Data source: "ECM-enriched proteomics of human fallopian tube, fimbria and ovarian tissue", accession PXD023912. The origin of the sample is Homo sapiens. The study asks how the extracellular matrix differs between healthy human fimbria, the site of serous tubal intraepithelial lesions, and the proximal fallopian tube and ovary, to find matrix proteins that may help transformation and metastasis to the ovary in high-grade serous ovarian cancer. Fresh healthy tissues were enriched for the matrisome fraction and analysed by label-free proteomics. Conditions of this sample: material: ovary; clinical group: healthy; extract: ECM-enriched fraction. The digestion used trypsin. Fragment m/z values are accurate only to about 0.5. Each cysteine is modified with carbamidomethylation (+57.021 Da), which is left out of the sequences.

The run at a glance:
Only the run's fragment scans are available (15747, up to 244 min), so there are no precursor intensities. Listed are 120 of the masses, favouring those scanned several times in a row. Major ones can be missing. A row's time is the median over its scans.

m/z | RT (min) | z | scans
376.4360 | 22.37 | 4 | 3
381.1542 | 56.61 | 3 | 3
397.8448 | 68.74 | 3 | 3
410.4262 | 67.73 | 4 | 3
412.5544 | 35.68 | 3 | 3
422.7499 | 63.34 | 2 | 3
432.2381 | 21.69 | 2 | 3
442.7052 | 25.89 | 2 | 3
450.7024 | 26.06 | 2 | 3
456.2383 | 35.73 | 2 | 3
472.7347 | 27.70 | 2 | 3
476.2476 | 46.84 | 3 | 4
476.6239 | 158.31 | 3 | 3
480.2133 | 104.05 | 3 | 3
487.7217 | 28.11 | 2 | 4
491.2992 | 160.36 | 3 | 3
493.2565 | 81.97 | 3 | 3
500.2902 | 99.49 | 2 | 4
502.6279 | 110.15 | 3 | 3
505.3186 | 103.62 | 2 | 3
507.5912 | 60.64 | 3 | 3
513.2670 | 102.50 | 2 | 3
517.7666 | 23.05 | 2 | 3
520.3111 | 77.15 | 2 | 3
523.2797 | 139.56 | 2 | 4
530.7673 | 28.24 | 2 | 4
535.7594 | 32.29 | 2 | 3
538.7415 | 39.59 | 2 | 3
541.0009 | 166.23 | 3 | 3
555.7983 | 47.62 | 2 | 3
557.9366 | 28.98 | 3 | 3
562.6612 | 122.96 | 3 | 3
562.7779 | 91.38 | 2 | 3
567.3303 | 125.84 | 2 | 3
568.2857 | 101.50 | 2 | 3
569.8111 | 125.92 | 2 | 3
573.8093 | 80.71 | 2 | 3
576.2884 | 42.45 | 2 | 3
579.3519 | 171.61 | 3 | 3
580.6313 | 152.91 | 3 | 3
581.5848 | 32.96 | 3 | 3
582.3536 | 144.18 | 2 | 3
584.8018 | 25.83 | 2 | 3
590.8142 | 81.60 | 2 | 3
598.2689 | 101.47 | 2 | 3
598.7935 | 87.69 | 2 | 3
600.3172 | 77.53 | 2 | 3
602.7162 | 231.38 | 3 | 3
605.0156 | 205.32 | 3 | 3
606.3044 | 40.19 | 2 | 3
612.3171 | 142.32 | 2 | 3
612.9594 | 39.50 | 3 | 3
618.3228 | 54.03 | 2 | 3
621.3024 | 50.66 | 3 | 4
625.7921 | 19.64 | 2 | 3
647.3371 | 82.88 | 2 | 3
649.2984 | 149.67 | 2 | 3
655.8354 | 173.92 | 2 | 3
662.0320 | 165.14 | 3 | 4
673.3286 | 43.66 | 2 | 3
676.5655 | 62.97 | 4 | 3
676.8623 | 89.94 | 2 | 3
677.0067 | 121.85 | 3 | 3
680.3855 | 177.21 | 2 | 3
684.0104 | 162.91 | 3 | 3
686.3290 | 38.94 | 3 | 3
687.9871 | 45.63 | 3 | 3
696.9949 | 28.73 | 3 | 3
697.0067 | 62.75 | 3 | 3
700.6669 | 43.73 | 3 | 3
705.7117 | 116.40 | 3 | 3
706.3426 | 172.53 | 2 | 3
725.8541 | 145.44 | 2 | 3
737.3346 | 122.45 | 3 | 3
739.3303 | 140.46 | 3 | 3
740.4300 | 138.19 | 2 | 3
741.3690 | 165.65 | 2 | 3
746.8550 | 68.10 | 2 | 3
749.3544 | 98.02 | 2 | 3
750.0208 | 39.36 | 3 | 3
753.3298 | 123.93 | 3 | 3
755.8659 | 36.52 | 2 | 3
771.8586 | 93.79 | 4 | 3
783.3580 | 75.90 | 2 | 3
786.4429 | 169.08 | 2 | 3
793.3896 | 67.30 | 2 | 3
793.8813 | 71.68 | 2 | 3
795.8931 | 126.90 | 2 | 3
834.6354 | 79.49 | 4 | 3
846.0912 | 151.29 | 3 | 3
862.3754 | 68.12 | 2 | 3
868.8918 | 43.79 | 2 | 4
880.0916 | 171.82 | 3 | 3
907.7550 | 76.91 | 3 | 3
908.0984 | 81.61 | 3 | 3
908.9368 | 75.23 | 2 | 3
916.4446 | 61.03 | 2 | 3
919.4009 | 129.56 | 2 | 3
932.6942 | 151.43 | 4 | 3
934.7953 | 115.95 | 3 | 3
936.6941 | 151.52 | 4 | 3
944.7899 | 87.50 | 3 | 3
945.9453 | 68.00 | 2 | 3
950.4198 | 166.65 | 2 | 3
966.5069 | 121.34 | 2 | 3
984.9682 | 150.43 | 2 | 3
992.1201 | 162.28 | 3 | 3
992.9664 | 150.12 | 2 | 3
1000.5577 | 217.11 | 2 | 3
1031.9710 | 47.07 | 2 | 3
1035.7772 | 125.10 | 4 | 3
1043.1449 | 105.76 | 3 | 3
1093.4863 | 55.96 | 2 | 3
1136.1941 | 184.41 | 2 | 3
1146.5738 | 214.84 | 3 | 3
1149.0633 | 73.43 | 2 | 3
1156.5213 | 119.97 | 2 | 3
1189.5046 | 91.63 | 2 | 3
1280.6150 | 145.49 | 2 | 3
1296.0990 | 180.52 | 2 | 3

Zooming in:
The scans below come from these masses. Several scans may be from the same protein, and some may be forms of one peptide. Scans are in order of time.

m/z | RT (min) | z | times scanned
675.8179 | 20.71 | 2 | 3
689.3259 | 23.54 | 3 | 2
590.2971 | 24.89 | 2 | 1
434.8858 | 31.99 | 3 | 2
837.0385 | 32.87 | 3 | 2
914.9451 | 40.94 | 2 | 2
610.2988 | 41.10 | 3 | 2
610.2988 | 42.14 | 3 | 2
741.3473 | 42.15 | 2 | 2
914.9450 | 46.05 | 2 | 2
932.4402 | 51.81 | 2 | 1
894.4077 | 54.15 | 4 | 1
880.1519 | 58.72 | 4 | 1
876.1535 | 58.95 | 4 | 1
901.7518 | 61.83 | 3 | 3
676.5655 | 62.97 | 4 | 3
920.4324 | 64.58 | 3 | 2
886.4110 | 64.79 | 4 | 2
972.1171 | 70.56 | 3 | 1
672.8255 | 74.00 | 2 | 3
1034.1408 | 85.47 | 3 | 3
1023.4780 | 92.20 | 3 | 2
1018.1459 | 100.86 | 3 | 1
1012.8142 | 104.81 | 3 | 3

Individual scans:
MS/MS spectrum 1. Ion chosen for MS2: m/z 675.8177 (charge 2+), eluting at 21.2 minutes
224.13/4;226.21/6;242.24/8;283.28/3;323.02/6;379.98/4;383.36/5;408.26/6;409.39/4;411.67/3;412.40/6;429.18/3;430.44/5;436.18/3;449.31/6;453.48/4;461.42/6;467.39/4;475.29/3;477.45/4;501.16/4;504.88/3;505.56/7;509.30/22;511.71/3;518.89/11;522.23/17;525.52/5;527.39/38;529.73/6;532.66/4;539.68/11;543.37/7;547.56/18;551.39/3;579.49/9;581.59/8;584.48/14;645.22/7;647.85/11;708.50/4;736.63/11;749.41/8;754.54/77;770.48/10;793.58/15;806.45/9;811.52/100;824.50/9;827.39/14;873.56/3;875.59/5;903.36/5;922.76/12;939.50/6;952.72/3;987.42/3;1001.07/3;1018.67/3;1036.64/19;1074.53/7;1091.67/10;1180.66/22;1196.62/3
Peak assignments: y2-H2O at 242.24; y4 at 430.44; y5-H2O at 509.30; y11 2+ at 518.89; b6-H2O at 522.23; y5 at 527.39; y12 2+ at 547.56; b7-H2O at 579.49; y6 at 584.48; b9-H2O at 749.41; y8 at 754.54; b10-H2O at 806.45; y9 at 811.52; b10 at 824.50; y10 at 939.50; y11 at 1036.64; b13-NH3 at 1074.53; b13 at 1091.67; y13 at 1180.66
Best hit: GP(ox)SGPQGP(ox)GGPP(ox)GP(ox)K (70%)
Source protein: Collagen alpha-1(I) chain (COL1A1, P02452), if the peptide is right

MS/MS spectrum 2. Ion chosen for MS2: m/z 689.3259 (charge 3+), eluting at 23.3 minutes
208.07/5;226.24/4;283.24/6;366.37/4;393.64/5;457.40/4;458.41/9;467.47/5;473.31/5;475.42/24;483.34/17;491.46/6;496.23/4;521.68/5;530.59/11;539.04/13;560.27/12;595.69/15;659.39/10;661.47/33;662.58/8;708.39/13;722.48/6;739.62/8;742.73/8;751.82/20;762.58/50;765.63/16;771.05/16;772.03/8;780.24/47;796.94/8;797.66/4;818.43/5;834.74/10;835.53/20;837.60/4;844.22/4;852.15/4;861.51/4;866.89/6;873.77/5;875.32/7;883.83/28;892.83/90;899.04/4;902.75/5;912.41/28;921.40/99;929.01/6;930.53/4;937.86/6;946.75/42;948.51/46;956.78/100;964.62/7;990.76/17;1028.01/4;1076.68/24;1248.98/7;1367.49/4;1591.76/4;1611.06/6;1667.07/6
Peak assignments: b3 at 226.24; b4 at 283.24; y4-H2O at 457.40; y4-NH3 at 458.41; y4 at 475.42; b6-NH3 at 491.46; y10 2+ at 539.04; b12 2+ at 560.27; y17 3+ at 595.69; y6 at 661.47; y14 2+ at 751.82; y7 at 762.58; y15-H2O 2+ at 771.05; y15 2+ at 780.24; y16 2+ at 844.22; y17-H2O 2+ at 883.83; y17 2+ at 892.83; y18-H2O 2+ or y18-NH3 2+ at 912.41; y18 2+ at 921.40; y9-H2O at 930.53; b20 2+ at 946.75; y9 at 948.51; y19 2+ at 956.78; b11 at 990.76; y10 at 1076.68
Best hit: GPAGPQGPRGDKGETGEQGDR (99%)
Source protein: Collagen alpha-1(I) chain (COL1A1, P02452)

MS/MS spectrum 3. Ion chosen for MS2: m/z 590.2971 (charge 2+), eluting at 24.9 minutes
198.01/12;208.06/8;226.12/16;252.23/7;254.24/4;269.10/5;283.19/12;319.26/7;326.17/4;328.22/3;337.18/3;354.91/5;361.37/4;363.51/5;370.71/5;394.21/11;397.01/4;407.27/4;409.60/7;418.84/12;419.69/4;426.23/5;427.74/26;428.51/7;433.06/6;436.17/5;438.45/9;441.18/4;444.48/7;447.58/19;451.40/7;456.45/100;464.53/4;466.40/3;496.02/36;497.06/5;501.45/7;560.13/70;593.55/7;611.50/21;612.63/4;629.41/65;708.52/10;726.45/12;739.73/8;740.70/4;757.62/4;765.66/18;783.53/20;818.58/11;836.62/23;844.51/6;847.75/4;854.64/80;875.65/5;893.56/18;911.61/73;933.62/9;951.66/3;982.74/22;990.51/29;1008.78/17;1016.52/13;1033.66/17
Peak assignments: b2 at 198.01; b3 at 269.10; y3 at 319.26; b4 at 326.17; y8 2+ at 427.74; y9-H2O 2+ at 447.58; y9 2+ at 456.45; y6-H2O at 611.50; y6-H2O iso1 at 612.63; y6 at 629.41; y7 at 757.62; y8-H2O at 836.62; b9-NH3 at 844.51; y8 at 854.64; y9-H2O at 893.56; y9 at 911.61; y10 at 982.74; b11-NH3 at 1016.52; b11 at 1033.66
Best hit: (carb)-GPAGPQGPRGDK (85%)
Source protein: Collagen alpha-1(I) chain (COL1A1, P02452)

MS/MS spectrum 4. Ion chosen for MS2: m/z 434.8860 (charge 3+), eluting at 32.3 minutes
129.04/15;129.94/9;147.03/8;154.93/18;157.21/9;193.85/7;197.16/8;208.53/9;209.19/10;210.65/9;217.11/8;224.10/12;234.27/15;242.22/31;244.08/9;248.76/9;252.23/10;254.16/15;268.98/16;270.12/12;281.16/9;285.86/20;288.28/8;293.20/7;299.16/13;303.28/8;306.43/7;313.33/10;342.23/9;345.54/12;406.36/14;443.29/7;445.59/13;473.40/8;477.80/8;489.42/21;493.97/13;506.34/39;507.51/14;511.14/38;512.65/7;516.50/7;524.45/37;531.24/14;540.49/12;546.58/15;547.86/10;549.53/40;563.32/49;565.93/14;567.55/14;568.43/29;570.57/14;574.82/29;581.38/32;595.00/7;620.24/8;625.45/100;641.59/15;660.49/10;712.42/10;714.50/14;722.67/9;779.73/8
Peak assignments: b3 at 242.22; b4 at 299.16; y7 2+ at 313.33; b6-H2O at 506.34; b6-H2O iso1 at 507.51; b6 at 524.45; b7-H2O at 563.32; y6 at 568.43; y13 2+ at 574.82; b7 at 581.38; y7 at 625.45
Best hit: GPSGPQGPGGPP(ox)GPK (70%)
Source protein: Collagen alpha-1(I) chain (COL1A1, P02452), if the peptide is right

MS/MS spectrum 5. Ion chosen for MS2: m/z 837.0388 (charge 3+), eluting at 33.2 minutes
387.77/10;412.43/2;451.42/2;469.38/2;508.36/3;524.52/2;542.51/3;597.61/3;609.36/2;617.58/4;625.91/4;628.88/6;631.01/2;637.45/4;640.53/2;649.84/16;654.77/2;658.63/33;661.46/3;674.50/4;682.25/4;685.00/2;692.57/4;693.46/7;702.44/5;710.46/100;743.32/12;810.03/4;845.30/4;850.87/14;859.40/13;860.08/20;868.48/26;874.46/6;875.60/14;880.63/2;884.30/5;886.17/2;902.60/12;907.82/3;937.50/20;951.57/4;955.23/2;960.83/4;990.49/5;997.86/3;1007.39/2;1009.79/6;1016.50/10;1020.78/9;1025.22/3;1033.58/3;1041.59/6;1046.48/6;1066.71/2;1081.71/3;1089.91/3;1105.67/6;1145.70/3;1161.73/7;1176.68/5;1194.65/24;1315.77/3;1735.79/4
Peak assignments: y7 2+ at 387.77; b7-H2O at 508.36; y13 2+ at 658.63; y6 at 661.46; b20-H2O 2+ at 859.40; b20 2+ at 868.48; y9 at 902.60; b11 at 937.50; y10 at 1016.50; y21 2+ at 1020.78; b12-NH3 at 1033.58; y11 at 1145.70; b14-H2O at 1176.68; b14 at 1194.65; y13 at 1315.77; b20 at 1735.79
Best hit: GDAGPAGPKGEP(ox)GSP(ox)GENGAP(ox)GQM(ox)GPR (20%); else GDAGPAGPKGEP(ox)GSP(ox)GENGAP(ox)GQMGP(ox)R (15%)
The site of the modification is ambiguous.
Source protein: Collagen alpha-1(I) chain (COL1A1, P02452), if the peptide is right

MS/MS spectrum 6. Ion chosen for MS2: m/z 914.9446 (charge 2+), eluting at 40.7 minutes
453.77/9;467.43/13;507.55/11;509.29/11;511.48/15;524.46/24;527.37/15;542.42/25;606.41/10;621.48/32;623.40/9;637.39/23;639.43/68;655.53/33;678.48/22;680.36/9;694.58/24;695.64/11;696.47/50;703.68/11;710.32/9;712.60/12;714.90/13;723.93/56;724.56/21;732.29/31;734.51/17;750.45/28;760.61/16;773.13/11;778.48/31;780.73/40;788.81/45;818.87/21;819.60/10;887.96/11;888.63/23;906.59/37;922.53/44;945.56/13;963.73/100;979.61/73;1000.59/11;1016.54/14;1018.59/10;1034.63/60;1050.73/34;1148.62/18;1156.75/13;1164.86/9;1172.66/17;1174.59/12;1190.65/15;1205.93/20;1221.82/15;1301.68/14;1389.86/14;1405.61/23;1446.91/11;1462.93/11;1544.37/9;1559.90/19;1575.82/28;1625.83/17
Peak assignments: y10 2+ at 453.77; a6 at 509.29; y6-H2O at 524.46; y6 at 542.42; b7-H2O at 606.41; y7-H2O at 621.48; y7 at 639.43; y8-H2O at 678.48; y8 at 696.47; y17 2+ at 723.93; b9-NH3 at 778.48; y18 2+ at 780.73; y10 at 906.59; y11-H2O at 945.56; y11 at 963.73; y12 at 1034.63; y13 at 1148.62; b14-H2O at 1172.66; b14 at 1190.65; y16 at 1389.86; y17 at 1446.91; y18 at 1559.90; b19 at 1625.83
Best hit: VGP(ox)P(ox)GPSGNAGPP(ox)GPP(ox)GPAGK (30%); else VGPP(ox)GP(ox)SGNAGPP(ox)GPP(ox)GPAGK (25%)
The site of the modification is ambiguous.
Source protein: Collagen alpha-1(I) chain (COL1A1, P02452), if the peptide is right

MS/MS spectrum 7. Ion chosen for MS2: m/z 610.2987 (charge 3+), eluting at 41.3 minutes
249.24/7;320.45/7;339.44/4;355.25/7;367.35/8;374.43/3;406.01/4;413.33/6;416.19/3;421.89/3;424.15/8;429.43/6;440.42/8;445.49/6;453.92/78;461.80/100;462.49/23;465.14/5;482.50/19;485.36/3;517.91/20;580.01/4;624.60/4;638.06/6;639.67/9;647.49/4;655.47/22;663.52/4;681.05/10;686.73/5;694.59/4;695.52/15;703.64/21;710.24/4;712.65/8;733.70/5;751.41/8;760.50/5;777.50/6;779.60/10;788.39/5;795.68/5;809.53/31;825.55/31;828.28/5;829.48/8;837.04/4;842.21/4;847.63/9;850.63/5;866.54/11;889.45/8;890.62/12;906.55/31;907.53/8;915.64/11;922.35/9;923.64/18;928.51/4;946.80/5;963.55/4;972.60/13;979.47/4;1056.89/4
Peak assignments: b4 at 367.35; y5 at 429.43; y10 2+ at 461.80; b8-H2O at 647.49; y7 at 655.47; y8-NH3 at 695.52; y16 2+ at 703.64; y8 at 712.65; a9 at 751.41; b9 or y18-H2O 2+ at 779.60; y9 at 825.55; y19 2+ at 837.04; b20 2+ at 842.21; b10 at 850.63; y10 at 922.35; y11 at 979.47
Best hit: VGPP(ox)GPSGNAGPP(ox)GP(ox)P(ox)GPAGK (35%); else VGPP(ox)GPSGNAGPP(ox)GPP(ox)GP(ox)AGK (15%); else VGPP(ox)GP(ox)SGNAGPP(ox)GPP(ox)GPAGK (5%)
The site of the modification is ambiguous.
Source protein: Collagen alpha-1(I) chain (COL1A1, P02452), if the peptide is right

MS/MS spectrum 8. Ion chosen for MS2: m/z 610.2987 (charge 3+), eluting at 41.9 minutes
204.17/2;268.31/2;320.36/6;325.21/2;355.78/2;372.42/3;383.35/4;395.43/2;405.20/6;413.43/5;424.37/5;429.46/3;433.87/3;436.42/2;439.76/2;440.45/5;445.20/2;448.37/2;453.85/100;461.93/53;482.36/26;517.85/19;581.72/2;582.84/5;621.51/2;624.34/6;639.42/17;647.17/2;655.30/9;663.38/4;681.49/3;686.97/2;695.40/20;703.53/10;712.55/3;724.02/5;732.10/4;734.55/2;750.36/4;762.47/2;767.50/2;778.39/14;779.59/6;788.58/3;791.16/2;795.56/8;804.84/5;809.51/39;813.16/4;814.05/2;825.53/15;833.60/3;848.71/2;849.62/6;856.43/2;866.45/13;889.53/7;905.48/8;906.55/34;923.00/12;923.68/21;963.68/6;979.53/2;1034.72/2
Peak assignments: y2 at 204.17; y7 2+ at 320.36; y4 at 372.42; b4 at 383.35; y5 at 429.46; b10 2+ at 433.87; y10 2+ at 453.85; y11 2+ at 482.36; y12 2+ at 517.85; y7-H2O at 621.51; b7 at 624.34; y7 at 639.42; b8-H2O at 663.38; b8 at 681.49; y16 2+ at 695.40; y17 2+ at 724.02; b9 at 795.56; y9 at 809.51; b10 at 866.45; y10-NH3 at 889.53; b11-H2O at 905.48; y10 at 906.55; b11 at 923.68; y11 at 963.68
Best hit: VGP(ox)P(ox)GPSGNAGPP(ox)GPP(ox)GPAGK (45%); else VGPP(ox)GP(ox)SGNAGPP(ox)GPP(ox)GPAGK (20%)
The site of the modification is ambiguous.
Source protein: Collagen alpha-1(I) chain (COL1A1, P02452), if the peptide is right

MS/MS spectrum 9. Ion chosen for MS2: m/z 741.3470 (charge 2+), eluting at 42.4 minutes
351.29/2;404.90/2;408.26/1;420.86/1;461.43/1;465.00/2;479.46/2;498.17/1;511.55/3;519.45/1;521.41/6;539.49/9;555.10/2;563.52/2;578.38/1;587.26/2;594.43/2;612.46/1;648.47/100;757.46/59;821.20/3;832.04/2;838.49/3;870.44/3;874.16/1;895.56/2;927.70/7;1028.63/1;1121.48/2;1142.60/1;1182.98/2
Peak assignments: y13 2+ at 648.47; y7 at 757.46; b9 at 838.49; y8 at 870.44; b10 at 895.56; y9 at 927.70; b12 at 1121.48
Best hit: GEP(ox)GPTGLP(ox)GP(ox)P(ox)GER (75%)
Source protein: Collagen alpha-1(I) chain (COL1A1, P02452), if the peptide is right

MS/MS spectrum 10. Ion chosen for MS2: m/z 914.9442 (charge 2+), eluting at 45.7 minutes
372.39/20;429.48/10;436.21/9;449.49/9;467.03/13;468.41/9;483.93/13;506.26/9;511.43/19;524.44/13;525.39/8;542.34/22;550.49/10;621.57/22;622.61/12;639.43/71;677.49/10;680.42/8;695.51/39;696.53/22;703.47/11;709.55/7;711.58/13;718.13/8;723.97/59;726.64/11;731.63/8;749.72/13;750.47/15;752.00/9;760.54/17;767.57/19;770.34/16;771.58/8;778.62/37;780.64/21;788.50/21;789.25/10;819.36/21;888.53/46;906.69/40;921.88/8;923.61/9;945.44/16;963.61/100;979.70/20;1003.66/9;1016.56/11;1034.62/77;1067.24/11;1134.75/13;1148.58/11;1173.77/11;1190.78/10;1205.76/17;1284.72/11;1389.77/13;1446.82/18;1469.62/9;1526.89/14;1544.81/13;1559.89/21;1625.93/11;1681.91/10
Peak assignments: y4 at 372.39; y5 at 429.48; y6-H2O at 524.44; y6 at 542.34; y7 at 639.43; y16 2+ at 695.51; y8 at 696.53; y17 2+ at 723.97; a9 at 767.57; y18 2+ at 780.64; b11 at 923.61; y11 at 963.61; b12-NH3 at 1003.66; y12 at 1034.62; y13 at 1148.58; b14 at 1190.78; y14 at 1205.76; y16 at 1389.77; y17 at 1446.82; a18 at 1526.89; y18 at 1559.89; b19 at 1625.93
Best hit: VGP(ox)P(ox)GPSGNAGPP(ox)GPP(ox)GPAGK (70%)
Source protein: Collagen alpha-1(I) chain (COL1A1, P02452), if the peptide is right

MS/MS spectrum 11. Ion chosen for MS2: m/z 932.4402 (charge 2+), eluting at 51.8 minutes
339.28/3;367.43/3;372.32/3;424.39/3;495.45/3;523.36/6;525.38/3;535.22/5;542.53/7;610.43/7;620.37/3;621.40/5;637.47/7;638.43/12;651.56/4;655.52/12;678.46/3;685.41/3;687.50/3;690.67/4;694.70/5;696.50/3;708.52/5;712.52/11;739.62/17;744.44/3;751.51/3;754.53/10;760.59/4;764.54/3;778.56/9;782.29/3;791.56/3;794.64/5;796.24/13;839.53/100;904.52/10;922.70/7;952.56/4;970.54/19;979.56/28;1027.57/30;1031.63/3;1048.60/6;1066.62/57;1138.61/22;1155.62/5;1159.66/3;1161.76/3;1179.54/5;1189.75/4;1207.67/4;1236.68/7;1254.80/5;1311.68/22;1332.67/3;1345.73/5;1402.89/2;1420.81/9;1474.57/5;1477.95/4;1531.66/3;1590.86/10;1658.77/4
Peak assignments: b4-H2O at 339.28; a6 at 525.38; b6-H2O at 535.22; b7 at 610.43; y7 at 687.50; y8 at 744.44; y16 2+ at 754.53; y18 2+ at 839.53; y10-H2O at 952.56; y10 at 970.54; a11 at 979.56; y11 at 1027.57; y12-NH3 at 1138.61; y12 at 1155.62; b13-H2O at 1159.66; y13-H2O at 1236.68; y13 at 1254.80; y14 at 1311.68; b15 at 1345.73; b16 at 1402.89; b17 at 1531.66
Best hit: GEP(ox)GPVGVQGP(ox)P(ox)GPAGEEGK (60%); else GEP(ox)GPVGVQGPP(ox)GP(ox)AGEEGK (15%)
The site of the modification is ambiguous.
Source protein: Collagen alpha-1(I) chain (COL1A1, P02452), if the peptide is right

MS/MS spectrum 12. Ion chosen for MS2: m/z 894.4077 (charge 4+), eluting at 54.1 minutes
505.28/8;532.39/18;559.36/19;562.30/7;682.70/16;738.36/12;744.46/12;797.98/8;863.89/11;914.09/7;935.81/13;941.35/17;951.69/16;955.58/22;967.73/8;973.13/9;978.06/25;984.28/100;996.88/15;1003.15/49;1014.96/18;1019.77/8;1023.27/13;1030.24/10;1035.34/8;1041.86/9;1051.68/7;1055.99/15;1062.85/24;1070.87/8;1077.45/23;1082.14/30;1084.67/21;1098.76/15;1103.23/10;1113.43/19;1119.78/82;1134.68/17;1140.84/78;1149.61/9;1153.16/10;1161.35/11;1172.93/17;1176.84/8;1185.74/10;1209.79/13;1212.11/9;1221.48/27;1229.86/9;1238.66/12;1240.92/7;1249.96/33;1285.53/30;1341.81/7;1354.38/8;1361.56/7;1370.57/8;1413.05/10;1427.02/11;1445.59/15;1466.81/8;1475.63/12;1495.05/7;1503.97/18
Peak assignments: y6 at 532.39; y22 3+ at 682.70; y16 2+ or y24 3+ at 744.46; y30 3+ at 914.09; y10-H2O at 955.58; y32 3+ at 984.28; y33 3+ at 1003.15; y22 2+ at 1023.27; b12 at 1077.45; b13 at 1134.68; y37 3+ at 1140.84; y25 2+ at 1172.93; y26 2+ at 1221.48; b27 2+ at 1229.86; y27-H2O 2+ at 1240.92; y27 2+ at 1249.96; y28 2+ at 1285.53; y29 2+ at 1341.81; y30 2+ at 1370.57; y31 2+ at 1427.02; y32 2+ at 1475.63; y33-H2O 2+ at 1495.05; y33 2+ at 1503.97
Best hit: GPP(ox)GPM(ox)GPP(ox)GLAGPP(ox)GESGREGAP(ox)GAEGSP(ox)GRDGSP(ox)GAK (15%); else GP(ox)P(ox)GPMGPP(ox)GLAGPP(ox)GESGREGAP(ox)GAEGSP(ox)GRDGSP(ox)GAK (15%)
The site of the modification is ambiguous.
Source protein: Collagen alpha-1(I) chain (COL1A1, P02452), if the peptide is right

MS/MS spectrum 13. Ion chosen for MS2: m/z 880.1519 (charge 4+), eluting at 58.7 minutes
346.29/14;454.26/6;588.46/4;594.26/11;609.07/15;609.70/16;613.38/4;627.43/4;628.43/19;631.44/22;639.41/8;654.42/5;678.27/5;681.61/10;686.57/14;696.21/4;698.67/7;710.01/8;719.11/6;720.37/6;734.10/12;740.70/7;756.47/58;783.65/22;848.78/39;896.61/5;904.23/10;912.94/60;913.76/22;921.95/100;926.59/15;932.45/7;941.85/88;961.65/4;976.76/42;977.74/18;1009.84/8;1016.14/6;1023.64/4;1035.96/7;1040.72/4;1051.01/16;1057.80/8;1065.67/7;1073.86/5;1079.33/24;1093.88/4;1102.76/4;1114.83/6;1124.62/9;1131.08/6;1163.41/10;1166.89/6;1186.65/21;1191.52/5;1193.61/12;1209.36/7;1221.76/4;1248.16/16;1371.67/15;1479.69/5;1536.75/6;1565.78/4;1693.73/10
Peak assignments: y4 at 346.29; y13 2+ at 594.26; y20 3+ at 609.07; y7-H2O at 613.38; b7 at 627.43; y21 3+ at 628.43; y7 at 631.44; b15 2+ at 681.61; y15 2+ at 686.57; b16 2+ at 710.01; b8 at 756.47; b17 2+ at 783.65; y20-H2O 2+ at 904.23; y20 2+ at 912.94; b10 at 926.59; y21 2+ at 941.85; y22 2+ at 976.76; b11 at 1023.64; y24 2+ at 1079.33; b25 2+ at 1102.76; y25 2+ at 1114.83; b38 3+ or y37-H2O 3+ at 1124.62; y26 2+ at 1163.41; b26 2+ at 1166.89; y13 at 1186.65; y27 2+ at 1191.52; b13 at 1193.61; y28 2+ at 1248.16; y15 at 1371.67; b17 at 1565.78; b19 at 1693.73
Best hit: GAP(ox)GDRGEP(ox)GPP(ox)GPAGFAGPP(ox)GADGQP(ox)GAKGEP(ox)GDAGAK (65%); else GAP(ox)GDRGEP(ox)GPP(ox)GPAGFAGP(ox)PGADGQP(ox)GAKGEP(ox)GDAGAK (5%)
The site of the modification is ambiguous.
Source protein: Collagen alpha-1(I) chain (COL1A1, P02452), if the peptide is right

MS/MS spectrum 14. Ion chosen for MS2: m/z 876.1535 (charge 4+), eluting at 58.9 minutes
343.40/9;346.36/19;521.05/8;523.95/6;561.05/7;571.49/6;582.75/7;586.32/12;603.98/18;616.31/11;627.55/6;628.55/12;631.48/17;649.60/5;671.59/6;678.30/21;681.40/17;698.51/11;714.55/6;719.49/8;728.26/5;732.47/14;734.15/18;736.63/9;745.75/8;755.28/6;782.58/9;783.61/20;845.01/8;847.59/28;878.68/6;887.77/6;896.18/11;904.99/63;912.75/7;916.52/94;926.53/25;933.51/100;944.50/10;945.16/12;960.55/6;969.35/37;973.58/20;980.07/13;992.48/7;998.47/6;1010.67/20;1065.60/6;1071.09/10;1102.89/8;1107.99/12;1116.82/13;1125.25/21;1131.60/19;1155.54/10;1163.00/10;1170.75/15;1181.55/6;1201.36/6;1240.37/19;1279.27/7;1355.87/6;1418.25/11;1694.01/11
Peak assignments: y4 at 346.36; y19 3+ at 571.49; y20 3+ at 603.98; b7 at 627.55; y7 at 631.48; b15 2+ at 681.40; y24 3+ at 714.55; b17 2+ at 783.61; b19 2+ or y19-H2O 2+ at 847.59; y30 3+ at 878.68; y20 2+ at 904.99; y31 3+ at 916.52; b10 at 926.53; y21 2+ at 933.51; y22 2+ at 969.35; y24 2+ at 1071.09; b25 2+ at 1102.89; y26 2+ at 1155.54; y13 at 1170.75; y28 2+ at 1240.37; b29 2+ at 1279.27; y15 at 1355.87; b19 at 1694.01
Best hit: GAP(ox)GDRGEP(ox)GPP(ox)GPAGFAGPP(ox)GADGQPGAKGEP(ox)GDAGAK (25%); else GAP(ox)GDRGEP(ox)GPPGP(ox)AGFAGPP(ox)GADGQPGAKGEP(ox)GDAGAK (5%)
The site of the modification is ambiguous.
Source protein: Collagen alpha-1(I) chain (COL1A1, P02452), if the peptide is right

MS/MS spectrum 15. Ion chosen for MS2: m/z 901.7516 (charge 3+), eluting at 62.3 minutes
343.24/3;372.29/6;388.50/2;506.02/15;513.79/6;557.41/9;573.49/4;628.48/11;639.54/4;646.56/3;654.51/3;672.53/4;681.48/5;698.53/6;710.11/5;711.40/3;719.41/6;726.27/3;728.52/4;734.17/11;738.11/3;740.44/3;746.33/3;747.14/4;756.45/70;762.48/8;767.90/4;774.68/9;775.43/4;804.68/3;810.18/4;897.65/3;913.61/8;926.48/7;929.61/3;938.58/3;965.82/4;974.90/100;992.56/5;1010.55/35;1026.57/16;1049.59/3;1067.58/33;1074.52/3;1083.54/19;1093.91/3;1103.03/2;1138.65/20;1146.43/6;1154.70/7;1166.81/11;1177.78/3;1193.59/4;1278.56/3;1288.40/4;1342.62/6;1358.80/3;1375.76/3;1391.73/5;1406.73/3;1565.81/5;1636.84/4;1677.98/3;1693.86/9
Peak assignments: y4 at 372.29; y11 2+ at 506.02; y6 at 557.41; y7-H2O at 654.51; b15 2+ at 681.48; b16 2+ at 710.11; b8 at 756.45; b17-H2O 2+ at 774.68; y10 at 913.61; b10 at 926.48; y22 2+ at 974.90; y11-H2O at 992.56; y11 at 1010.55; y12-H2O at 1049.59; y12 at 1067.58; y13 at 1138.65; b26 2+ at 1166.81; b13 at 1193.59; y28 2+ at 1288.40; y15 at 1342.62; b17 at 1565.81; b18 at 1636.84; b19 at 1693.86
Best hit: GAP(ox)GDRGEP(ox)GPP(ox)GPAGFAGPP(ox)GADGQPGAK (30%)
Source protein: Collagen alpha-1(I) chain (COL1A1, P02452), if the peptide is right

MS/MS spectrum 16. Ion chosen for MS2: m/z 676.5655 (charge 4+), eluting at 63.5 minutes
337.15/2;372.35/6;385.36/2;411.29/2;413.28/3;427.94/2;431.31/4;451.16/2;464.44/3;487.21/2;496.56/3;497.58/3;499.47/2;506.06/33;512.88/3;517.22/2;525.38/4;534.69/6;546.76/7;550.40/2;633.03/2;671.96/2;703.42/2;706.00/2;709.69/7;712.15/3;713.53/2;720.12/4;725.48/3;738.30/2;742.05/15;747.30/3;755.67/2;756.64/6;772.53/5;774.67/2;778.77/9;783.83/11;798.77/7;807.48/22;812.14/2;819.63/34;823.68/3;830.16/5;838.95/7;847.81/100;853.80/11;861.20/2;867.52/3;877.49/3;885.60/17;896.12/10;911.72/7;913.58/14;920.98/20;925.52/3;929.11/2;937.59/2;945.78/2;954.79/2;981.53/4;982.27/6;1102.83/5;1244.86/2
Peak assignments: y11 2+ at 506.06; y15 2+ at 671.96; y8-H2O at 725.48; b17 2+ at 783.83; b19 2+ at 847.81; b20 2+ at 896.12; y10 at 913.58; b25 2+ at 1102.83
Best hit: GAP(ox)GDRGEP(ox)GPP(ox)GPAGFAGPP(ox)GADGQPGAK (25%)
Source protein: Collagen alpha-1(I) chain (COL1A1, P02452), if the peptide is right

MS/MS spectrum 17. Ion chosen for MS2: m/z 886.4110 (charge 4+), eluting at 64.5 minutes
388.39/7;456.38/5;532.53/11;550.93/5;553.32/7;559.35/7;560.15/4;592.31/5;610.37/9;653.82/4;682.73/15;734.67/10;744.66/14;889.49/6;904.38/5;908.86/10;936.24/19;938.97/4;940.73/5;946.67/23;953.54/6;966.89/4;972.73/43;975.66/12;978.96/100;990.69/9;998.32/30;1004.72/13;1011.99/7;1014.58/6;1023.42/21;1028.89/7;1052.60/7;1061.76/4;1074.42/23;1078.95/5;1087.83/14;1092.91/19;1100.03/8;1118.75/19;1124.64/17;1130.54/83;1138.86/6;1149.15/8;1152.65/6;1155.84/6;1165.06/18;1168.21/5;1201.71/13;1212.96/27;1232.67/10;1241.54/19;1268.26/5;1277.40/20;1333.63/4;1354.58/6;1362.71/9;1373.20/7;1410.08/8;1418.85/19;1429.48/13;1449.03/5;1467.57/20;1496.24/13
Peak assignments: y4 at 388.39; b6 at 553.32; y12 2+ at 559.35; b7-H2O at 592.31; b7 at 610.37; y24 3+ or y16 2+ at 744.66; y32 3+ or y21 2+ at 978.96; b11 at 990.69; b33 3+ at 1004.72; y22 2+ or b34 3+ at 1023.42; y23 2+ at 1087.83; b13 at 1118.75; y37 3+ at 1130.54; b26 2+ at 1149.15; y26 2+ at 1212.96; y27-H2O 2+ at 1232.67; y27 2+ at 1241.54; y28-H2O 2+ at 1268.26; y28 2+ at 1277.40; y31 2+ at 1418.85; y32 2+ at 1467.57
Best hit: GPP(ox)GPMGPP(ox)GLAGPPGESGREGAP(ox)GAEGSP(ox)GRDGSP(ox)GAK (60%)
Source protein: Collagen alpha-1(I) chain (COL1A1, P02452), if the peptide is right

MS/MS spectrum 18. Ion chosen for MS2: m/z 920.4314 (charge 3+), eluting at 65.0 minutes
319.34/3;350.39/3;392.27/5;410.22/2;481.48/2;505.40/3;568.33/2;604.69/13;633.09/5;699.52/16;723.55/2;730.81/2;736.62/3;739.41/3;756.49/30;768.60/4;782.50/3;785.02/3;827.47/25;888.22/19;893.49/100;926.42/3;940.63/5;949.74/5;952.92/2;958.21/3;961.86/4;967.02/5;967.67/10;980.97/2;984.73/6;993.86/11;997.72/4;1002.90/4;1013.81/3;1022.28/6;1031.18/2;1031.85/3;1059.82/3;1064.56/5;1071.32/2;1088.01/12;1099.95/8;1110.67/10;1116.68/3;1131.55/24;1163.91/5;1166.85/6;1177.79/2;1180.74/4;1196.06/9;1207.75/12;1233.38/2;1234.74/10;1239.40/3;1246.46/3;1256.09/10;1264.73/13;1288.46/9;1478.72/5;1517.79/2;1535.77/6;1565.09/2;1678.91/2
Peak assignments: y3 at 319.34; y7 2+ at 350.39; b5-NH3 at 410.22; y5 at 505.40; b7-NH3 at 568.33; y13 2+ at 604.69; y14 2+ at 633.09; y7 at 699.52; y8 at 756.49; y9 at 827.47; y10 at 940.63; b21 2+ at 967.02; b22-H2O 2+ at 993.86; y11 at 997.72; b23 2+ at 1031.18; y22 2+ at 1059.82; b12-NH3 at 1064.56; y23 2+ at 1088.01; y12 at 1110.67; y24 2+ at 1131.55; y26 2+ at 1196.06; y13 at 1207.75; b14-NH3 at 1234.74; y27 2+ at 1239.40; y14 at 1264.73; b16-NH3 at 1478.72; b17-NH3 at 1535.77; y18 at 1678.91
Best hit: QGPSGASGERGPP(ox)GP(ox)MGPP(ox)GLAGPPGESGR (55%); else QGPSGASGERGPP(ox)GPM(ox)GPP(ox)GLAGPPGESGR (10%)
The site of the modification is ambiguous.
Source protein: Collagen alpha-1(I) chain (COL1A1, P02452), if the peptide is right

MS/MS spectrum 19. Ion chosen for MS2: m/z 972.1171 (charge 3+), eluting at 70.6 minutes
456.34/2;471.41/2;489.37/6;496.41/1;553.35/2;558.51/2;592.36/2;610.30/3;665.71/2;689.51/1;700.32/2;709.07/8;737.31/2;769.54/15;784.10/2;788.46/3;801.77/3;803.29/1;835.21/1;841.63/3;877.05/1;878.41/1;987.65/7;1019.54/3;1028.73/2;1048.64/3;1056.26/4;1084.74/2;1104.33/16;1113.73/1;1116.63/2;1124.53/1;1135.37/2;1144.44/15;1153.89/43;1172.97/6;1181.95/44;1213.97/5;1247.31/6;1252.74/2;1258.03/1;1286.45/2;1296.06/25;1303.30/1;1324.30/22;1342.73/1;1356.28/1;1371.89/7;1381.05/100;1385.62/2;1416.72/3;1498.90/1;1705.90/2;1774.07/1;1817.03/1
Peak assignments: y5 at 489.37; b6 at 553.35; b7 at 610.30; y15 2+ at 709.07; y26 3+ at 788.46; y17 2+ at 801.77; y11 at 987.65; b23 2+ at 1028.73; y24 2+ or b25-H2O 2+ at 1104.33; y12 at 1116.63; y25-H2O 2+ or y25-NH3 2+ at 1144.44; y26 2+ at 1181.95; b27 2+ at 1213.97; y27 2+ at 1247.31; y28 2+ at 1296.06; y29 2+ at 1324.30; y30-H2O 2+ at 1371.89; y30 2+ at 1381.05; y15 at 1416.72
Best hit: GPP(ox)GPMGPP(ox)GLAGPPGESGREGAP(ox)GAEGSP(ox)GR (55%); else GPP(ox)GPMGPPGLAGPP(ox)GESGREGAP(ox)GAEGSP(ox)GR (20%)
The site of the modification is ambiguous.
Source protein: Collagen alpha-1(I) chain (COL1A1, P02452), if the peptide is right

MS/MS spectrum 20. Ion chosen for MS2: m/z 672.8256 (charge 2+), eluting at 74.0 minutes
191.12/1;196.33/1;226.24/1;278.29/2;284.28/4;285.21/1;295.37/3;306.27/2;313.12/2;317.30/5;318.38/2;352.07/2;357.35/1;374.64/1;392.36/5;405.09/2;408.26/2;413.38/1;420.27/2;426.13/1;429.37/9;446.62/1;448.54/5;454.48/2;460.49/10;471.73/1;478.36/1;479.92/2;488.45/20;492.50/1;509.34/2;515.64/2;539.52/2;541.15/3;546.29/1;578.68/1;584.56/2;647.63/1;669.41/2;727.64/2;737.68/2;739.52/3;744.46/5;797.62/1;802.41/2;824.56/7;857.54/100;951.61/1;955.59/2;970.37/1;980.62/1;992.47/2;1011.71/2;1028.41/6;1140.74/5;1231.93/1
Peak assignments: y3 at 317.30; y9-H2O 2+ at 420.27; y9 2+ or y4-NH3 at 429.37; a5 at 460.49; b5 at 488.45; y7-H2O at 669.41; y8 at 744.46; b9-H2O at 824.56; y9 at 857.54; b11 at 1028.41; y12 at 1140.74
Best hit: GFP(ox)GLP(ox)GPSGEP(ox)GK (75%)
Source protein: Collagen alpha-1(I) chain (COL1A1, P02452) (or a close relative), if the peptide is right

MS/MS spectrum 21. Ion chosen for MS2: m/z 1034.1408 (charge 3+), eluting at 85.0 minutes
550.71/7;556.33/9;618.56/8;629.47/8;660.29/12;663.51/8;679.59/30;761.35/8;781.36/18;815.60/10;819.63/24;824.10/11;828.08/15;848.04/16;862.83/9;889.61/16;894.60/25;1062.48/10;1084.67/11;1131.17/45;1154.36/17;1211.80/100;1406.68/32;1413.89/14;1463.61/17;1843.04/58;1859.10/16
Peak assignments: y5-NH3 at 556.33; y13 2+ at 629.47; b17 2+ at 781.36; y17 2+ at 819.63; y18 2+ at 848.04; b13 at 1131.17; y25 2+ at 1211.80; b15 at 1406.68; b16 or b32 2+ at 1463.61
Best hit: GLP(ox)GP(ox)PGAP(ox)GPQGFQGPPGEP(ox)GEP(ox)GASGPMGP(ox)R (10%); else GLP(ox)GP(ox)PGAP(ox)GPQGFQGPPGEP(ox)GEP(ox)GASGPM(ox)GPR (10%); else GLP(ox)GPP(ox)GAP(ox)GPQGFQGPPGEP(ox)GEPGASGPM(ox)GP(ox)R (10%)
The site of the modification is ambiguous.
Source protein: Collagen alpha-1(I) chain (COL1A1, P02452), if the peptide is right

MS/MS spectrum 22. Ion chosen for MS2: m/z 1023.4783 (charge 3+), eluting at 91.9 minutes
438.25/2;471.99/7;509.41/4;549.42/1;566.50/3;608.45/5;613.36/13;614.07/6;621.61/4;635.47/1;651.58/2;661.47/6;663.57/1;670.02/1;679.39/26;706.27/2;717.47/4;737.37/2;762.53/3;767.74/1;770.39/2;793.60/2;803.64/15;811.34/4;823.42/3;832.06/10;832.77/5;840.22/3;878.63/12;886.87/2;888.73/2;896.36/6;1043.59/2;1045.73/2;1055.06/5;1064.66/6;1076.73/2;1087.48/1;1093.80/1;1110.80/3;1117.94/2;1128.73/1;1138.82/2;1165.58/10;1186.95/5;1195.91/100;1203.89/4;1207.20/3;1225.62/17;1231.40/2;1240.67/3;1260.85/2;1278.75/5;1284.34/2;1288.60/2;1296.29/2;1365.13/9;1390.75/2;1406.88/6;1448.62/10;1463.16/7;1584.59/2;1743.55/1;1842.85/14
Peak assignments: y10 2+ at 471.99; b7 at 608.45; y13 2+ at 613.36; b8-H2O at 661.47; b8 at 679.39; y17 2+ at 803.64; y9-H2O at 811.34; y18 2+ at 832.06; y19 2+ at 896.36; b23-H2O 2+ at 1055.06; y23 2+ at 1110.80; y25 2+ at 1195.91; y13 at 1225.62; b14 at 1278.75; b15 at 1406.88
Best hit: GLPGP(ox)P(ox)GAP(ox)GPQGFQGPPGEPGEP(ox)GASGPMGPR (20%); else GLP(ox)GPP(ox)GAP(ox)GPQGFQGPPGEPGEPGASGPMGP(ox)R (15%)
The site of the modification is ambiguous.
Source protein: Collagen alpha-1(I) chain (COL1A1, P02452), if the peptide is right

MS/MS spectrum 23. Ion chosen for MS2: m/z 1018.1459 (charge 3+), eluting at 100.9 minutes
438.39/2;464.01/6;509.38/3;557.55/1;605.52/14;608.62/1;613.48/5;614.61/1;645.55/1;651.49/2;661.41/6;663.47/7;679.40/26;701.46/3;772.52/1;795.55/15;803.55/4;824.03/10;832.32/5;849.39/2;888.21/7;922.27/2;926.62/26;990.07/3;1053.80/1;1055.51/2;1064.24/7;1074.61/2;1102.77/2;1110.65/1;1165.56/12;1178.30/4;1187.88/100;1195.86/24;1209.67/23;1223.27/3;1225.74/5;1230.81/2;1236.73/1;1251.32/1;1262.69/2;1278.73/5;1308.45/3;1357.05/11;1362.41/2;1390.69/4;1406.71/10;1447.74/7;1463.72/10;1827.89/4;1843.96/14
Peak assignments: b5 at 438.39; y10 2+ at 464.01; y13 2+ at 605.52; b8-H2O at 661.41; b8 at 679.40; y7 at 701.46; y17 2+ at 795.55; y18 2+ at 824.03; y19 2+ at 888.21; y10 at 926.62; y21 2+ at 990.07; b23 2+ at 1064.24; b12 at 1074.61; y23 2+ at 1102.77; y25 2+ at 1187.88; y13 at 1209.67; y26 2+ at 1223.27; b14 at 1278.73; y28 2+ at 1308.45; y29 2+ at 1357.05; b15 at 1406.71; b16 at 1463.72; b20 at 1843.96
Best hit: GLP(ox)GPP(ox)GAP(ox)GPQGFQGPPGEPGEPGASGPMGPR (75%)
Source protein: Collagen alpha-1(I) chain (COL1A1, P02452), if the peptide is right

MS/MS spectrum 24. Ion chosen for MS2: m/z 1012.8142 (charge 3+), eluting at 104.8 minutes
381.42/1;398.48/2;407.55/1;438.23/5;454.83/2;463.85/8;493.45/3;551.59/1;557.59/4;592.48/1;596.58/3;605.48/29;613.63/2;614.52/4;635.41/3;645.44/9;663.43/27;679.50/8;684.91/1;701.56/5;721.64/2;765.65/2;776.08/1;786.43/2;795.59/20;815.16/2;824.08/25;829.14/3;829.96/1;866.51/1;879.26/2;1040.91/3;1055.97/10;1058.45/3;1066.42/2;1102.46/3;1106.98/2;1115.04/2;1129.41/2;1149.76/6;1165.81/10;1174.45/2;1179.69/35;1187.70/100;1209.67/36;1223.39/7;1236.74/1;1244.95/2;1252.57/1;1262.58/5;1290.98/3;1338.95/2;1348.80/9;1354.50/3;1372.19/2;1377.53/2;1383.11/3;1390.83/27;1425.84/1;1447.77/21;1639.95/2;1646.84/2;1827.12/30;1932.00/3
Peak assignments: b5 at 438.23; y10 2+ at 463.85; y13 2+ at 605.48; y6 at 614.52; a8 at 635.41; b8-H2O at 645.44; b8 at 663.43; y7 at 701.56; y17-H2O 2+ at 786.43; y17 2+ at 795.59; y18-H2O 2+ at 815.16; y18 2+ at 824.08; b23 2+ at 1055.97; b12 at 1058.45; y23 2+ at 1102.46; y25 2+ at 1187.70; y13 at 1209.67; y26 2+ at 1223.39; b14 at 1262.58; y14 at 1338.95; y29 2+ at 1348.80; b31 2+ at 1383.11; b15 at 1390.83; b16 at 1447.77; y18 at 1646.84
Best hit: GLP(ox)GPPGAP(ox)GPQGFQGPPGEPGEPGASGPMGPR (60%); else GLPGPP(ox)GAP(ox)GPQGFQGPPGEPGEPGASGPMGPR (10%)
The site of the modification is ambiguous.
Source protein: Collagen alpha-1(I) chain (COL1A1, P02452), if the peptide is right

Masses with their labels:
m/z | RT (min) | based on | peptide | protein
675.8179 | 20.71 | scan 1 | GP(ox)SGPQGP(ox)GGPP(ox)GP(ox)K (uncertain) | COL1A1, if the peptide is right
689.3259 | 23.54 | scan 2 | GPAGPQGPRGDKGETGEQGDR | COL1A1
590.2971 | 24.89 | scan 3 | (carb)-GPAGPQGPRGDK | COL1A1
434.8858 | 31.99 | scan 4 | GPSGPQGPGGPP(ox)GPK (uncertain) | COL1A1, if the peptide is right
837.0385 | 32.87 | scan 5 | GDAGPAGPKGEP(ox)GSP(ox)GENGAP(ox)GQM(ox)GPR (only a guess) | COL1A1, if the peptide is right
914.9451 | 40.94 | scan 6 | VGP(ox)P(ox)GPSGNAGPP(ox)GPP(ox)GPAGK (only a guess) | COL1A1, if the peptide is right
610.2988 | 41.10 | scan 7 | VGPP(ox)GPSGNAGPP(ox)GP(ox)P(ox)GPAGK (only a guess) | COL1A1, if the peptide is right
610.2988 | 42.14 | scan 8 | VGP(ox)P(ox)GPSGNAGPP(ox)GPP(ox)GPAGK (only a guess) | COL1A1, if the peptide is right
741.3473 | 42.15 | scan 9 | GEP(ox)GPTGLP(ox)GP(ox)P(ox)GER (uncertain) | COL1A1, if the peptide is right
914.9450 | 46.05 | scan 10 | VGP(ox)P(ox)GPSGNAGPP(ox)GPP(ox)GPAGK (uncertain) | COL1A1, if the peptide is right
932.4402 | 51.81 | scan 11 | GEP(ox)GPVGVQGP(ox)P(ox)GPAGEEGK (uncertain) | COL1A1, if the peptide is right
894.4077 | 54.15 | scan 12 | GPP(ox)GPM(ox)GPP(ox)GLAGPP(ox)GESGREGAP(ox)GAEGSP(ox)GRDGSP(ox)GAK (only a guess) | COL1A1, if the peptide is right
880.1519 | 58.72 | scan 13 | GAP(ox)GDRGEP(ox)GPP(ox)GPAGFAGPP(ox)GADGQP(ox)GAKGEP(ox)GDAGAK (uncertain) | COL1A1, if the peptide is right
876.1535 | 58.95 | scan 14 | GAP(ox)GDRGEP(ox)GPP(ox)GPAGFAGPP(ox)GADGQPGAKGEP(ox)GDAGAK (only a guess) | COL1A1, if the peptide is right
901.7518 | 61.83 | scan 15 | GAP(ox)GDRGEP(ox)GPP(ox)GPAGFAGPP(ox)GADGQPGAK (only a guess) | COL1A1, if the peptide is right
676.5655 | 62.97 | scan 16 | GAP(ox)GDRGEP(ox)GPP(ox)GPAGFAGPP(ox)GADGQPGAK (only a guess) | COL1A1, if the peptide is right
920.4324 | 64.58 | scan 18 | QGPSGASGERGPP(ox)GP(ox)MGPP(ox)GLAGPPGESGR (uncertain) | COL1A1, if the peptide is right
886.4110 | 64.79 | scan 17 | GPP(ox)GPMGPP(ox)GLAGPPGESGREGAP(ox)GAEGSP(ox)GRDGSP(ox)GAK (uncertain) | COL1A1, if the peptide is right
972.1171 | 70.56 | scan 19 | GPP(ox)GPMGPP(ox)GLAGPPGESGREGAP(ox)GAEGSP(ox)GR (uncertain) | COL1A1, if the peptide is right
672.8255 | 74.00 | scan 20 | GFP(ox)GLP(ox)GPSGEP(ox)GK (uncertain) | COL1A1 (or a close relative), if the peptide is right
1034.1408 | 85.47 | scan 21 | GLP(ox)GP(ox)PGAP(ox)GPQGFQGPPGEP(ox)GEP(ox)GASGPMGP(ox)R (only a guess) | COL1A1, if the peptide is right
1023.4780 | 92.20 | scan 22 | GLPGP(ox)P(ox)GAP(ox)GPQGFQGPPGEPGEP(ox)GASGPMGPR (only a guess) | COL1A1, if the peptide is right
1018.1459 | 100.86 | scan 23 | GLP(ox)GPP(ox)GAP(ox)GPQGFQGPPGEPGEPGASGPMGPR (uncertain) | COL1A1, if the peptide is right
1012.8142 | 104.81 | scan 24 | GLP(ox)GPPGAP(ox)GPQGFQGPPGEPGEPGASGPMGPR (uncertain) | COL1A1, if the peptide is right

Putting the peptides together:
- Scans 2 and 3: 2 peptides of Collagen alpha-1(I) chain (COL1A1, P02452). These scans cover residues 1085-1105 of its 1464 residues. Scans 1, 4, 5, 6, 7, 8, 9, 10, 11, 12, 13, 14, 15, 16, 17, 18, 19, 20, 21, 22, 23 and 24 may belong here too.